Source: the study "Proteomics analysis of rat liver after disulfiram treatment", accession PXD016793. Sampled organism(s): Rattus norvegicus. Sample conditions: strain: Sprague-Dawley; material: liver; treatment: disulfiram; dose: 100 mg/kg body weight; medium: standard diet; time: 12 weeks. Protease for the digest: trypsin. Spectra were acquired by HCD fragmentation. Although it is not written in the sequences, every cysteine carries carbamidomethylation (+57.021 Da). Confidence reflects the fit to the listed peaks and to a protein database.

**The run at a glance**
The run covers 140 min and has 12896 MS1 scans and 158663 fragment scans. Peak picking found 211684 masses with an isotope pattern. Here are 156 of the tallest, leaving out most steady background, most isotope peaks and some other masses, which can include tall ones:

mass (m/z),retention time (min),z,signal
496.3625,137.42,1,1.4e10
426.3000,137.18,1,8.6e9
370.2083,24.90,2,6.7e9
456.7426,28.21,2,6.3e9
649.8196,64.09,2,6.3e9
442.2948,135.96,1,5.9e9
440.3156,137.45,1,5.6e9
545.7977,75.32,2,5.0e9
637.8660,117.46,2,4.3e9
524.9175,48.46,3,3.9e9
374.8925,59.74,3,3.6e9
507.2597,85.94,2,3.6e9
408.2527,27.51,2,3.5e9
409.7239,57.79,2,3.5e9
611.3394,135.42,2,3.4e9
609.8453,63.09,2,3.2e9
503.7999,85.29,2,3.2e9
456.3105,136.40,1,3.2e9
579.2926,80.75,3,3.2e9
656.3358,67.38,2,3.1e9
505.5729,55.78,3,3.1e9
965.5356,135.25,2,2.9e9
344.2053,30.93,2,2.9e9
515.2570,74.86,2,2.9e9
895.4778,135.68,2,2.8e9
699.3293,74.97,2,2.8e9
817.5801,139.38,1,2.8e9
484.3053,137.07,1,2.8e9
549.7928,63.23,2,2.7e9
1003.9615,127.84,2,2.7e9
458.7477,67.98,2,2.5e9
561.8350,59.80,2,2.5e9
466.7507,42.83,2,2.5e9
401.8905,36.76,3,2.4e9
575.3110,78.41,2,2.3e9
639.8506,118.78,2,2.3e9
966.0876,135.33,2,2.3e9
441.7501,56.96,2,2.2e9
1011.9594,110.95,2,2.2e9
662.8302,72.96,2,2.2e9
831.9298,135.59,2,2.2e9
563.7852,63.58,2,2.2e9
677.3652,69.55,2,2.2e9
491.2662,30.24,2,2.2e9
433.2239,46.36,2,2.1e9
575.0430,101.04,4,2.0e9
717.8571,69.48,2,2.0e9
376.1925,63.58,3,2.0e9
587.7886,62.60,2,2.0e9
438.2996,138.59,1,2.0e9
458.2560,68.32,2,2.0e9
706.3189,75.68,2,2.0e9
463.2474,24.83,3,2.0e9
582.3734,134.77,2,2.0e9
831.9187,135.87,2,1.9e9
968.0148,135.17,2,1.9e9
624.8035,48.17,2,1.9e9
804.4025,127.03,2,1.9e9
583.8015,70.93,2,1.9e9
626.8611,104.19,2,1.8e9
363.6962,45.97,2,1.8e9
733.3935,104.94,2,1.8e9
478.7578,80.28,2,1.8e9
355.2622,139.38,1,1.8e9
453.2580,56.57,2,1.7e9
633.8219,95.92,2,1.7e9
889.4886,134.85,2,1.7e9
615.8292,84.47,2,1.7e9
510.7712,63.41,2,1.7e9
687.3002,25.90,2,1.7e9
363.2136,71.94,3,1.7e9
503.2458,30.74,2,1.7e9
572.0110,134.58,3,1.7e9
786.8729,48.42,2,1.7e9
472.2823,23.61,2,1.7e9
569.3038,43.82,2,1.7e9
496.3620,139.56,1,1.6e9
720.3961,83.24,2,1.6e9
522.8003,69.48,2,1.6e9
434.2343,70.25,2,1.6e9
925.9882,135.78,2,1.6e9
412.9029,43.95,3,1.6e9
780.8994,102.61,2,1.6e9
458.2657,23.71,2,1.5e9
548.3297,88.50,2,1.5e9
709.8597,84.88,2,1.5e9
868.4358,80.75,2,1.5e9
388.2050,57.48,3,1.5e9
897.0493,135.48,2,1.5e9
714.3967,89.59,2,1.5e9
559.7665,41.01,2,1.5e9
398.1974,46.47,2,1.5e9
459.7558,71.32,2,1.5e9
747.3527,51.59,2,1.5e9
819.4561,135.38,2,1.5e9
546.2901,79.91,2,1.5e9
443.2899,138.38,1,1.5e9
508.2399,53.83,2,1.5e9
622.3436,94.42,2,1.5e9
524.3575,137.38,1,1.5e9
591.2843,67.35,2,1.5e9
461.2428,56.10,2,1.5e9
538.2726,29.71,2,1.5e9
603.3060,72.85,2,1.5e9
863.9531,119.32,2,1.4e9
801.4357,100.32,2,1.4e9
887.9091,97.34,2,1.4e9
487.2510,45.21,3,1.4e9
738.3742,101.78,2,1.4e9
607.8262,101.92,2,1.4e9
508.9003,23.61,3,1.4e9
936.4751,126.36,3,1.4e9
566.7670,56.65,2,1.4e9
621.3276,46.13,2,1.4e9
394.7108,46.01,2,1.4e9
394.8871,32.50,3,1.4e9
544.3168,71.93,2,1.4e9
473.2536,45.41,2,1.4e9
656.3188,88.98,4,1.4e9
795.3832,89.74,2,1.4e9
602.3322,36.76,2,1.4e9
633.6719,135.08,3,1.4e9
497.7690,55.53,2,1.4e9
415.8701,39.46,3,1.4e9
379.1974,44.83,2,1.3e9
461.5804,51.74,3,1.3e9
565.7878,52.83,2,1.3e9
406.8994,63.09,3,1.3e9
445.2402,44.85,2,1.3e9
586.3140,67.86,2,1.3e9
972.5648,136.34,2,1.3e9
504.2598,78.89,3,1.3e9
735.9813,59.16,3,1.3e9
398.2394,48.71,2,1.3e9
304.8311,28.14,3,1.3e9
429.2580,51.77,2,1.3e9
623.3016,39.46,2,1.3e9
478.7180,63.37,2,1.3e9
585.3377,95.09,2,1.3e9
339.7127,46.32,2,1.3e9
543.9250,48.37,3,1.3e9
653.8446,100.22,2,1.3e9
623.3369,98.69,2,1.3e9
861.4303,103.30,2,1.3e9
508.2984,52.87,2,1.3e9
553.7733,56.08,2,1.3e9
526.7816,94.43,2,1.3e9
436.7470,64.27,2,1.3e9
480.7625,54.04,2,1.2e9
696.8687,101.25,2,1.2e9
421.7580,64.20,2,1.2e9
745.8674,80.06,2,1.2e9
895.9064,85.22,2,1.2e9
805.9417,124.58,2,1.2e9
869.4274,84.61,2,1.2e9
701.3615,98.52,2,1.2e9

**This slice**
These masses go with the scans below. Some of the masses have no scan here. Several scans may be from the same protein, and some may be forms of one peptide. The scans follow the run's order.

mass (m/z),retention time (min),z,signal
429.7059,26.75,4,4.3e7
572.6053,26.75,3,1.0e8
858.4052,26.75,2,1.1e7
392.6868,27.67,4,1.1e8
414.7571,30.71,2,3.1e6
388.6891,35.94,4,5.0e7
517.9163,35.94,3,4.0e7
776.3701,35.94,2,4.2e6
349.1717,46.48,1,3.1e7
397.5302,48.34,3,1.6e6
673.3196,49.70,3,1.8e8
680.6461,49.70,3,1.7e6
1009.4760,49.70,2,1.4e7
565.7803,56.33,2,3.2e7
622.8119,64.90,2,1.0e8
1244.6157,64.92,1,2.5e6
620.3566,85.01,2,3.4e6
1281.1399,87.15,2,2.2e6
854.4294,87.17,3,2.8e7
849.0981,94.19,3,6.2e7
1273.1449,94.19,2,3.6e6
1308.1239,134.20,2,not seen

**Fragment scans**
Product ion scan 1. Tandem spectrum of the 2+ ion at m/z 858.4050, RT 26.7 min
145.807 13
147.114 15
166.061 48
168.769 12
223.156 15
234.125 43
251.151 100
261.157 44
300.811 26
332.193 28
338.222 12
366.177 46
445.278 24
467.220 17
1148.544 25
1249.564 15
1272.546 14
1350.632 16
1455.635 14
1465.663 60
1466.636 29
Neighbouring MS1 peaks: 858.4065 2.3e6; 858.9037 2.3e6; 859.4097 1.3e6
Candidate peptides:
1. IHDTTGKDCQDIANK, very strong
Protein: Fibrinogen gamma chain (Fgg, P02680)
Marked peaks: 147.114 [y(1)+], 223.156 [a(2)+], 251.151 [b(2)+], 261.157 [y(2)+], 332.193 [y(3)+], 366.177 [b(3)+], 445.278 [y(4)+], 1148.544 [y(10)+], 1350.632 [y(12)+], 1465.663 [y(13)+]

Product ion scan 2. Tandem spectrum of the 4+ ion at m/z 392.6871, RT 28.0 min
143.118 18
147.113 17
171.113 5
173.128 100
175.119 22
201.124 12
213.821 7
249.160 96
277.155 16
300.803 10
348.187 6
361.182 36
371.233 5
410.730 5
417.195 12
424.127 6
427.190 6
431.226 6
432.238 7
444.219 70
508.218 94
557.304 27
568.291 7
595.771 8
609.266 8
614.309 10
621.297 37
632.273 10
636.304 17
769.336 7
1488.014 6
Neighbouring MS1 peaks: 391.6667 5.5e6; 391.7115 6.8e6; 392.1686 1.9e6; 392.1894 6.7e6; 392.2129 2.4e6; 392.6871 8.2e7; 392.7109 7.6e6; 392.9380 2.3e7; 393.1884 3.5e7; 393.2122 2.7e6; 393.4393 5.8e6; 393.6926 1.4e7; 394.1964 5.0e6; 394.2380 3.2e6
Candidate peptides:
1. LSIGDGQQHHM[Oxidation]GGSK, strong
Protein: Fibrinogen gamma chain (Fgg, P02680)
Marked peaks: 147.113 [y(1)+], 173.128 [a(2)+], 201.124 [b(2)+], 348.187 [y(4)+], 371.233 [b(4)+], 431.226 [y(5)-CH4SO+], 632.273 [y(6)+], 769.336 [y(7)+]

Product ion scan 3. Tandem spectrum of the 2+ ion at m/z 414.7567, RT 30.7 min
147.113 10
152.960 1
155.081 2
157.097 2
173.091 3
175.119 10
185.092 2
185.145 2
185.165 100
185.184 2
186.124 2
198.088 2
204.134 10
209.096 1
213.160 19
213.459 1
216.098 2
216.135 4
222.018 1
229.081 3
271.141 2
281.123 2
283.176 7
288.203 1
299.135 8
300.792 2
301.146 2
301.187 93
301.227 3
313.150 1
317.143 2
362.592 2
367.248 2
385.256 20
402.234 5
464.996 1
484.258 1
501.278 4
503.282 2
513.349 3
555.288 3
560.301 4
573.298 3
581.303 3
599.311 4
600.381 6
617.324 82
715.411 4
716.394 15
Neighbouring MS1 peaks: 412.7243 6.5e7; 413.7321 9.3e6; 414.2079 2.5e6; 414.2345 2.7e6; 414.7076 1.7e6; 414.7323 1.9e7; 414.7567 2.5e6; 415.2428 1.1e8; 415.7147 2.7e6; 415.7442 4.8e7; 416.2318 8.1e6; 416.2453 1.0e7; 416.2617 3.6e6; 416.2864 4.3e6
Candidate peptides: unassigned
A peptide near this m/z would explain some peaks: LVGGTTPGK, 2+, precursor 415.24. Ions: 147.113 [y(1)+], 204.134 [y(2)+], 213.160 [b(2)+], 301.187 [y(3)+], 402.234 [y(4)+], 503.282 [y(5)+], 560.301 [y(6)+], 617.324 [y(7)+], 716.394 [y(8)+]

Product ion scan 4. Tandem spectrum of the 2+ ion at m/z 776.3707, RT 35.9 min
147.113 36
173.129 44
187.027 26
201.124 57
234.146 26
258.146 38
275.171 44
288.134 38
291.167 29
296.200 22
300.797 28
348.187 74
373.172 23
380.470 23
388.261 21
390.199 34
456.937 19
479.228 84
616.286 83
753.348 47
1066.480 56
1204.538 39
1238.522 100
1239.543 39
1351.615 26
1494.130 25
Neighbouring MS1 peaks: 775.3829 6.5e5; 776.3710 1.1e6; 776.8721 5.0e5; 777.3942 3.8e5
Compared with scan 2, this peptide measures about 15.99 Da lighter. Shared peaks include that scan's b(2)+, y(1)+ and y(4)+. Moved by the same mass: that scan's y(6)+ to 616.286, y(7)+ to 753.348.
Candidate peptides:
1. LSIGDGQQHHMGGSK, very strong
Protein: Fibrinogen gamma chain (Fgg, P02680)
Marked peaks: 147.113 [y(1)+], 173.129 [a(2)+], 201.124 [b(2)+], 234.146 [y(2)+], 258.146 [int(SIG)], 291.167 [y(3)+], 296.200 [b(3)-H2O+], 348.187 [y(4)+], 373.172 [int(SIGD)], 479.228 [y(5)+], 616.286 [y(6)+], 753.348 [y(7)+], 1066.480 [y(10)+], 1204.538 [b(11)+], 1238.522 [y(12)+], 1351.615 [y(13)+]

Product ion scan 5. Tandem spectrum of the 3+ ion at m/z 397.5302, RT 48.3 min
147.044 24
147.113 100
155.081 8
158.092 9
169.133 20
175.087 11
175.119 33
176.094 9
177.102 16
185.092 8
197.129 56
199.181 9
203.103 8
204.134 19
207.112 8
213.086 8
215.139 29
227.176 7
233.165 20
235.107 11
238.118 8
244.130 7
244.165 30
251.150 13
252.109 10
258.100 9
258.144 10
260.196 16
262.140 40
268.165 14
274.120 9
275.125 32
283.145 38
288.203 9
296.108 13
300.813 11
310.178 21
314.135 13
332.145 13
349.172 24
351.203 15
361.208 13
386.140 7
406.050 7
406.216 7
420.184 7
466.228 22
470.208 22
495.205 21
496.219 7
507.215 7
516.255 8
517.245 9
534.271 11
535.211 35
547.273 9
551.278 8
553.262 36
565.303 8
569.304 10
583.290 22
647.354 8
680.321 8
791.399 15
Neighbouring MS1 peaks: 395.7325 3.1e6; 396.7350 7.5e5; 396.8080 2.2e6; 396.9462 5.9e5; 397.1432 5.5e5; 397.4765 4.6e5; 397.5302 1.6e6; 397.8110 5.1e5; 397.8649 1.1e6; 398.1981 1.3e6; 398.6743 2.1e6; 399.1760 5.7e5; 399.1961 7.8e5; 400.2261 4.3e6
Candidate peptides:
1. HHGYILCYK, very strong
Protein: Receptor-type tyrosine-protein phosphatase C (Ptprc, P04157)
Marked peaks: 147.113 [y(1)+], 275.125 [b(2)+], 310.178 [y(2)+], 314.135 [b(3)-H2O+], 332.145 [b(3)+], 470.208 [y(3)+], 495.205 [b(4)+], 583.290 [y(4)+]

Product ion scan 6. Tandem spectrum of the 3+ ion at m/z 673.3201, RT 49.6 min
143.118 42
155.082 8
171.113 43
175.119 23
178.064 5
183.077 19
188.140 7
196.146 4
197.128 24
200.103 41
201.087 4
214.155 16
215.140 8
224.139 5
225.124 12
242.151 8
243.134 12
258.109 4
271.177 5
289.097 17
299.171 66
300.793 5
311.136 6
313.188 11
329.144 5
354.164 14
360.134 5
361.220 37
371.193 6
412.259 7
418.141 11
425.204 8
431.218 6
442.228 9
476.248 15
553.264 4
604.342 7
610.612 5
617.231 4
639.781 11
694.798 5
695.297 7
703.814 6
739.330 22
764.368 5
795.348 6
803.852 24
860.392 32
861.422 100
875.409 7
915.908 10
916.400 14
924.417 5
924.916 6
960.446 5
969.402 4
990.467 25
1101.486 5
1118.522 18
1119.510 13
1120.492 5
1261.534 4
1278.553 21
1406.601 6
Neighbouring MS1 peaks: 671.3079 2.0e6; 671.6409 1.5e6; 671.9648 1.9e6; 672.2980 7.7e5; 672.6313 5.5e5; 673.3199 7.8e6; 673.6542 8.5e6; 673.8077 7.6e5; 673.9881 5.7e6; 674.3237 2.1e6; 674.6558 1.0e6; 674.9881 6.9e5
Candidate peptides:
1. VAQLEAQCQEPCKDSVR, very strong
Protein: Fibrinogen gamma chain (Fgg, P02680)
Marked peaks: 143.118 [a(2)+], 171.113 [b(2)+], 175.119 [y(1)+], 183.077 [int(EA-H2O)], 200.103 [int(AQ)], 201.087 [int(EA)], 214.155 [int(QL-CO)], 215.140 [int(LE-CO)], 225.124 [int(LE-H2O)], 242.151 [int(QL)], 243.134 [int(LE)], 258.109 [int(QE)], 271.177 [a(3)+], 289.097 [int(QC)], 299.171 [b(3)+], 311.136 [int(EAQ-H2O)], 313.188 [int(AQL)], 329.144 [int(EAQ)], 360.134 [int(AQC)], 361.220 [y(3)+], 371.193 [int(QLE)], 412.259 [b(4)+], 418.141 [int(CQE)], 431.218 [y(7)++], 442.228 [int(AQLE)], 476.248 [y(4)+], 604.342 [y(5)+], 639.781 [y(10)++], 694.798 [y(11)-H2O++], 695.297 [y(11)-NH3++], 703.814 [y(11)++], 739.330 [y(12)++], 764.368 [y(6)+], 803.852 [y(13)++], 860.392 [y(14)++], 861.422 [y(7)+], 915.908 [y(15)-NH3++], 924.417 [y(15)++], 924.916 [y(15)++ iso1], 990.467 [y(8)+], 1101.486 [y(9)-NH3+], 1118.522 [y(9)+], 1261.534 [y(10)-NH3+], 1278.553 [y(10)+], 1406.601 [y(11)+]

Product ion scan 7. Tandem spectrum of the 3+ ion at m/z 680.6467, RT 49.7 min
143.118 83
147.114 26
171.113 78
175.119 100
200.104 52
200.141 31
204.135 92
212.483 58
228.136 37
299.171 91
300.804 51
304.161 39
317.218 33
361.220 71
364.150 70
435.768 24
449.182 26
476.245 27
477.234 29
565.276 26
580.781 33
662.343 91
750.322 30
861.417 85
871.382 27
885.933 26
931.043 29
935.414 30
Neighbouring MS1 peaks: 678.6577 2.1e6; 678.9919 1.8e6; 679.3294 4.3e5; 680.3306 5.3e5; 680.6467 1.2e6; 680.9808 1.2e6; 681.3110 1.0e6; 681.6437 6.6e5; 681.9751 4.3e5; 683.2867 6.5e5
Candidate peptides:
1. VAQLEAQCQEPCKDSVR plus a sodium ion in place of a proton (+21.982 Da), site not determined, weak
Protein: Fibrinogen gamma chain (Fgg, P02680), if the peptide is right
Marked peaks: 143.118 [a(2)+], 171.113 [b(2)+], 175.119 [y(1)+], 200.104 [int(AQ)], 299.171 [b(3)+], 361.220 [y(3)+], 476.245 [y(4)+], 750.322 [y(12)++], 861.417 [y(7)+], 871.382 [y(14)++], 935.414 [y(15)++]

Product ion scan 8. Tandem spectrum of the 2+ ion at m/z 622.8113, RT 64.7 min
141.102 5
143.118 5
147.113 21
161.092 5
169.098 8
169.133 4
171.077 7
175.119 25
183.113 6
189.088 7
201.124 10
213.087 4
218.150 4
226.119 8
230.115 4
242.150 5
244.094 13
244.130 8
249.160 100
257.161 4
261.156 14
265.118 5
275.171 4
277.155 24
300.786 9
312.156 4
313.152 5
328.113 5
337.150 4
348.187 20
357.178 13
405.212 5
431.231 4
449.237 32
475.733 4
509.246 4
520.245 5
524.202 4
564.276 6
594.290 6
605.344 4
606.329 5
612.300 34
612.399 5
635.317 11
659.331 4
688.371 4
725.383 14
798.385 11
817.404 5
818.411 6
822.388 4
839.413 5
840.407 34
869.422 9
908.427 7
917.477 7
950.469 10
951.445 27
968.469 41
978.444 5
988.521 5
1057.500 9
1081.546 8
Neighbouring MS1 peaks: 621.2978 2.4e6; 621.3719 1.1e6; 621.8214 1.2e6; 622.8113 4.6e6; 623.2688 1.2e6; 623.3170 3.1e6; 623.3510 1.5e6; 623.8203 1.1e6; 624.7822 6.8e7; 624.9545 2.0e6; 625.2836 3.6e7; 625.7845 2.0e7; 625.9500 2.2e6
Candidate peptides:
1. YLQDIYTSNK, very strong
Protein: Fibrinogen gamma chain (Fgg, P02680)
Marked peaks: 147.113 [y(1)+], 161.092 [int(TS-CO)], 171.077 [int(TS-H2O)], 189.088 [int(TS)], 242.150 [int(LQ)], 244.094 [int(QD)], 244.130 [y(2)-NH3+], 249.160 [a(2)+], 261.156 [y(2)+], 265.118 [int(YT)], 277.155 [b(2)+], 348.187 [y(3)+], 357.178 [int(LQD)], 405.212 [b(3)+], 431.231 [y(4)-H2O+], 449.237 [y(4)+], 475.733 [y(8)-H2O++], 520.245 [b(4)+], 594.290 [y(5)-H2O+], 612.300 [y(5)+], 725.383 [y(6)+], 840.407 [y(7)+], 950.469 [y(8)-H2O+], 951.445 [y(8)-NH3+], 968.469 [y(8)+], 1081.546 [y(9)+]

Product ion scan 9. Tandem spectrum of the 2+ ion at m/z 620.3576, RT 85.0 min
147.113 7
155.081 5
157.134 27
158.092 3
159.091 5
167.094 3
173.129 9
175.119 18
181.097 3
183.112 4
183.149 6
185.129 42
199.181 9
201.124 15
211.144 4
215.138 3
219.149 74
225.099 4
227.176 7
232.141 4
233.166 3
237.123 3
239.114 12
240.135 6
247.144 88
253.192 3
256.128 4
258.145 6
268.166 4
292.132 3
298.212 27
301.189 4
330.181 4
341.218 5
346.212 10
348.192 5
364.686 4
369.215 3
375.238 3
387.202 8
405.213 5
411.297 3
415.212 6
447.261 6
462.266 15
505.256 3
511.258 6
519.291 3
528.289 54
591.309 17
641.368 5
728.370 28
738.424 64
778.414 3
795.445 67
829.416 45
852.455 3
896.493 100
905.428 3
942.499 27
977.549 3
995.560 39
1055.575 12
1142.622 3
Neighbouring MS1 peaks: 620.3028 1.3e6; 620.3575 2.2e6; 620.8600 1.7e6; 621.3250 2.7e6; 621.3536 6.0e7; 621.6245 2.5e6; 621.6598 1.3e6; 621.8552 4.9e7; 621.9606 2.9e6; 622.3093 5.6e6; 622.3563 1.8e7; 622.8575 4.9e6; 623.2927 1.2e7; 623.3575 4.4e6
Candidate peptides:
1. ALLLTHESSIR, very strong
Protein: Fibrinogen gamma chain (Fgg, P02680)
Marked peaks: 157.134 [a(2)+], 158.092 [y(1)-NH3+], 175.119 [y(1)+], 185.129 [b(2)+], 298.212 [b(3)+], 364.686 [y(6)++], 375.238 [y(3)+], 411.297 [b(4)+], 415.212 [y(7)++], 462.266 [y(4)+], 519.291 [y(9)-H2O++], 591.309 [y(5)+], 728.370 [y(6)+], 829.416 [y(7)+], 942.499 [y(8)+], 1055.575 [y(9)+]

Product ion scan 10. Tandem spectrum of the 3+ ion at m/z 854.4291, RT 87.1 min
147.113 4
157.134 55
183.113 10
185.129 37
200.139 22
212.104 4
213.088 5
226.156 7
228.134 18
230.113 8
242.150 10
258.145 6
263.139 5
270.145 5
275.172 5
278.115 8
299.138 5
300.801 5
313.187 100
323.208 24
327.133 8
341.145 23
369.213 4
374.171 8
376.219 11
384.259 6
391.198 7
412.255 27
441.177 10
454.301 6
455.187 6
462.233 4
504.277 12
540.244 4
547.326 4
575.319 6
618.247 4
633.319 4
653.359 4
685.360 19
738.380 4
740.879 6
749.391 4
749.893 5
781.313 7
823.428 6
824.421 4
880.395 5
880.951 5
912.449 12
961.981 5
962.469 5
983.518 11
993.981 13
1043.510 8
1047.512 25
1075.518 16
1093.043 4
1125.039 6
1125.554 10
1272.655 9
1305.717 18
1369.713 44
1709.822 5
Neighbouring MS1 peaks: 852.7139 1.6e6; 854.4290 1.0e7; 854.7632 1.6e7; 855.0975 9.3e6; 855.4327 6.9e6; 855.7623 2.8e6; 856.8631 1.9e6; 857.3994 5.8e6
Candidate peptides:
1. AIQVYYNPDQPPKPGM[Oxidation]IEGATQK, very strong
Protein: Fibrinogen gamma chain (Fgg, P02680)
Marked peaks: 147.113 [y(1)+], 157.134 [a(2)+], 185.129 [b(2)+], 200.139 [int(QV-CO)], 212.104 [int(NP)], 213.088 [int(PD)], 226.156 [int(PK)], 228.134 [int(QV)], 230.113 [int(TQ)], 242.150 [int(IQ)], 258.145 [y(2)-NH3+], 263.139 [int(VY)], 275.172 [y(2)+], 278.115 [int(YN)], 299.138 [int(YY-CO)], 313.187 [b(3)+], 323.208 [int(PPK)], 327.133 [int(YY)], 341.145 [int(PDQ)], 376.219 [y(3)+], 384.259 [a(4)+], 391.198 [int(QVY)], 412.255 [b(4)+], 441.177 [int(YYN)], 455.187 [int(NPDQ)], 504.277 [y(5)+], 540.244 [int(VYYN)], 547.326 [a(5)+], 575.319 [b(5)+], 633.319 [y(6)+], 653.359 [y(13)-CH4SO++], 685.360 [y(13)++], 738.380 [b(6)+], 740.879 [y(14)-NH3++], 749.391 [y(14)++], 749.893 [y(14)++ iso1], 912.449 [y(17)++], 961.981 [y(18)-CH4SO++], 983.518 [y(10)-CH4SO+], 993.981 [y(18)++], 1043.510 [y(19)-CH4SO++], 1047.512 [y(10)+], 1075.518 [y(19)++], 1093.043 [y(20)-CH4SO++], 1125.039 [y(20)++], 1272.655 [y(12)+], 1305.717 [y(13)-CH4SO+], 1369.713 [y(13)+]

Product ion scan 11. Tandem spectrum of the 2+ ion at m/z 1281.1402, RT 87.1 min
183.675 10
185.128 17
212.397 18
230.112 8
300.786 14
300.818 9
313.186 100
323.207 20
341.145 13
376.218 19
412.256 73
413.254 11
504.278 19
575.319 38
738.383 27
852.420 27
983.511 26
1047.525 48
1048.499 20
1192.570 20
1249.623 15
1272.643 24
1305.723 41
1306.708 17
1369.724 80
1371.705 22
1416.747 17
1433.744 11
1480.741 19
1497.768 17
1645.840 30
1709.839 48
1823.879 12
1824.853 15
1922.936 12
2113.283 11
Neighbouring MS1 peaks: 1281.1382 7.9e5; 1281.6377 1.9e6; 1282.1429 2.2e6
Same neutral mass as scan 10, in a different charge state and at about the same time. Shared peaks include scan 10's b(4)+, b(5)+, b(6)+, y(3)+, y(5)+, y(10)+, y(12)+ and y(13)+.
Candidate peptides:
1. AIQVYYNPDQPPKPGM[Oxidation]IEGATQK, very strong
Protein: Fibrinogen gamma chain (Fgg, P02680)
Marked peaks: 185.128 [b(2)+], 230.112 [int(TQ)], 313.186 [b(3)+], 323.207 [int(PPK)], 341.145 [int(PDQ)], 376.218 [y(3)+], 412.256 [b(4)+], 504.278 [y(5)+], 575.319 [b(5)+], 738.383 [b(6)+], 852.420 [b(7)+], 983.511 [y(10)-CH4SO+], 1047.525 [y(10)+], 1192.570 [b(10)+], 1272.643 [y(12)+], 1305.723 [y(13)-CH4SO+], 1369.724 [y(13)+], 1480.741 [y(14)-NH3+], 1497.768 [y(14)+], 1709.839 [y(16)+], 1823.879 [y(17)+]

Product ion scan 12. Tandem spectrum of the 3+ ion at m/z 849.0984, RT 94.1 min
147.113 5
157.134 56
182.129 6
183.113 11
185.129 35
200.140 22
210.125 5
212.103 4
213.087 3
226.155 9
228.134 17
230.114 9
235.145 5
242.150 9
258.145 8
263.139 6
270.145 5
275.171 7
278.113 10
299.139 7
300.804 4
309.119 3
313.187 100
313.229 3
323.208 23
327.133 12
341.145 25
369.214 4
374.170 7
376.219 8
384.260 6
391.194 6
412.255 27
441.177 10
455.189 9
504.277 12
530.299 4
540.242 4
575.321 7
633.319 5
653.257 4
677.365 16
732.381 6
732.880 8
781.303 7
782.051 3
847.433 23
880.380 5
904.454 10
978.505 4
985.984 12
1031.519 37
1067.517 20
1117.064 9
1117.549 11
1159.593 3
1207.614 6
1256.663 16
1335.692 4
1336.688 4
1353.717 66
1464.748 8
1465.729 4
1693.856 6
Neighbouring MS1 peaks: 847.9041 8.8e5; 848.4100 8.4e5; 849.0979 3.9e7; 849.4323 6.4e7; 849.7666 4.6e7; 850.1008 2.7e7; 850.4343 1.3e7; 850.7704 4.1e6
Relative to scan 10, this peptide measures about 15.99 Da lighter. Shared peaks include scan 10's b(3)+, b(4)+, b(5)+, y(1)+, y(2)+, y(3)+, y(5)+ and y(6)+. Shifted by that mass, divided by the ion's charge: scan 10's y(10)+ to 1031.519, y(12)+ to 1256.663, y(13)+ to 1353.717, y(13)++ to 677.365, y(17)++ to 904.454.
Candidate peptides:
1. AIQVYYNPDQPPKPGMIEGATQK, very strong
Protein: Fibrinogen gamma chain (Fgg, P02680)
Marked peaks: 147.113 [y(1)+], 157.134 [a(2)+], 185.129 [b(2)+], 200.140 [int(QV-CO)], 212.103 [int(NP)], 213.087 [int(PD)], 226.155 [int(PK)], 228.134 [int(QV)], 230.114 [int(TQ)], 235.145 [int(VY-CO)], 242.150 [int(IQ)], 258.145 [y(2)-NH3+], 263.139 [int(VY)], 275.171 [y(2)+], 278.113 [int(YN)], 299.139 [int(YY-CO)], 313.187 [b(3)+], 323.208 [int(PPK)], 327.133 [int(YY)], 341.145 [int(PDQ)], 376.219 [y(3)+], 384.260 [a(4)+], 391.194 [int(QVY)], 412.255 [b(4)+], 441.177 [int(YYN)], 455.189 [int(NPDQ)], 504.277 [y(5)+], 540.242 [int(VYYN)], 575.321 [b(5)+], 633.319 [y(6)+], 677.365 [y(13)++], 732.381 [y(14)-H2O++], 732.880 [y(14)-NH3++], 847.433 [y(16)++], 904.454 [y(17)++], 985.984 [y(18)++], 1031.519 [y(10)+], 1067.517 [y(19)++], 1256.663 [y(12)+], 1336.688 [y(13)-NH3+], 1353.717 [y(13)+], 1464.748 [y(14)-NH3+], 1693.856 [y(16)+]

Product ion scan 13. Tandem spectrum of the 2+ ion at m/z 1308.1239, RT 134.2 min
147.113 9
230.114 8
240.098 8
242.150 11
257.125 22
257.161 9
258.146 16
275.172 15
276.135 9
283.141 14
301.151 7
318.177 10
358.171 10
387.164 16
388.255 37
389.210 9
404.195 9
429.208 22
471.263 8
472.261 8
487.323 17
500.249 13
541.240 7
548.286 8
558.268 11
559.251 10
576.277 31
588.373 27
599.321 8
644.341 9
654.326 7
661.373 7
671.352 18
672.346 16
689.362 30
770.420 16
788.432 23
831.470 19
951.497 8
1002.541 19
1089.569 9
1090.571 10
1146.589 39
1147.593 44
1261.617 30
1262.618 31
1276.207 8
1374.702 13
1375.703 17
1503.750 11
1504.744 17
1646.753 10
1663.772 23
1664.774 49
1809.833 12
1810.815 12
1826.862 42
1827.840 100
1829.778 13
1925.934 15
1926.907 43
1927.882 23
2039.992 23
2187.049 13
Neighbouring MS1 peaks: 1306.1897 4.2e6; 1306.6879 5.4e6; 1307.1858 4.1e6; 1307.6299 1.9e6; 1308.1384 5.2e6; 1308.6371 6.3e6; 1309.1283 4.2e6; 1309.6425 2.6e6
Candidate peptides: unidentified

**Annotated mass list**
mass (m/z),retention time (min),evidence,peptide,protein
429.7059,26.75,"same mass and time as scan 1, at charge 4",IHDTTGKDCQDIANK,Fgg
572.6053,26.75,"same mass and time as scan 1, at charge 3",IHDTTGKDCQDIANK,Fgg
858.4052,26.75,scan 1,IHDTTGKDCQDIANK,Fgg
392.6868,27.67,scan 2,LSIGDGQQHHM[Oxidation]GGSK,Fgg
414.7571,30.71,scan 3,unassigned,-
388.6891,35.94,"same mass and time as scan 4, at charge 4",LSIGDGQQHHMGGSK,Fgg
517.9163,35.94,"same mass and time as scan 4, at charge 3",LSIGDGQQHHMGGSK,Fgg
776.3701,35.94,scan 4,LSIGDGQQHHMGGSK,Fgg
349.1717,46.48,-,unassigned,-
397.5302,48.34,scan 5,HHGYILCYK,Ptprc
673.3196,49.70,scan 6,VAQLEAQCQEPCKDSVR,Fgg
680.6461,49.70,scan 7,"VAQLEAQCQEPCKDSVR, carrying a sodium ion in place of a proton (+21.982 Da) at an undetermined site (only a guess)","Fgg, if the peptide is right"
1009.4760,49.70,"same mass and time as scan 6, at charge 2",VAQLEAQCQEPCKDSVR,Fgg
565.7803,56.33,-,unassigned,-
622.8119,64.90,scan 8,YLQDIYTSNK,Fgg
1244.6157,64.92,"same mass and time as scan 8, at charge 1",YLQDIYTSNK,Fgg
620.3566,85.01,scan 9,ALLLTHESSIR,Fgg
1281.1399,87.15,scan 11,AIQVYYNPDQPPKPGM[Oxidation]IEGATQK,Fgg
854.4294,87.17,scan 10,AIQVYYNPDQPPKPGM[Oxidation]IEGATQK,Fgg
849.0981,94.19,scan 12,AIQVYYNPDQPPKPGMIEGATQK,Fgg
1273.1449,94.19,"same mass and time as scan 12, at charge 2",AIQVYYNPDQPPKPGMIEGATQK,Fgg
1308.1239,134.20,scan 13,unassigned,-

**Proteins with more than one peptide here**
- Scans 1, 2, 4, 6, 8, 9, 10, 11 and 12: 6 peptides of Fibrinogen gamma chain (Fgg, P02680). These scans cover residues 89-111, 124-144, 154-185 and 418-432 of its 445 residues. Scan 7 may belong here too.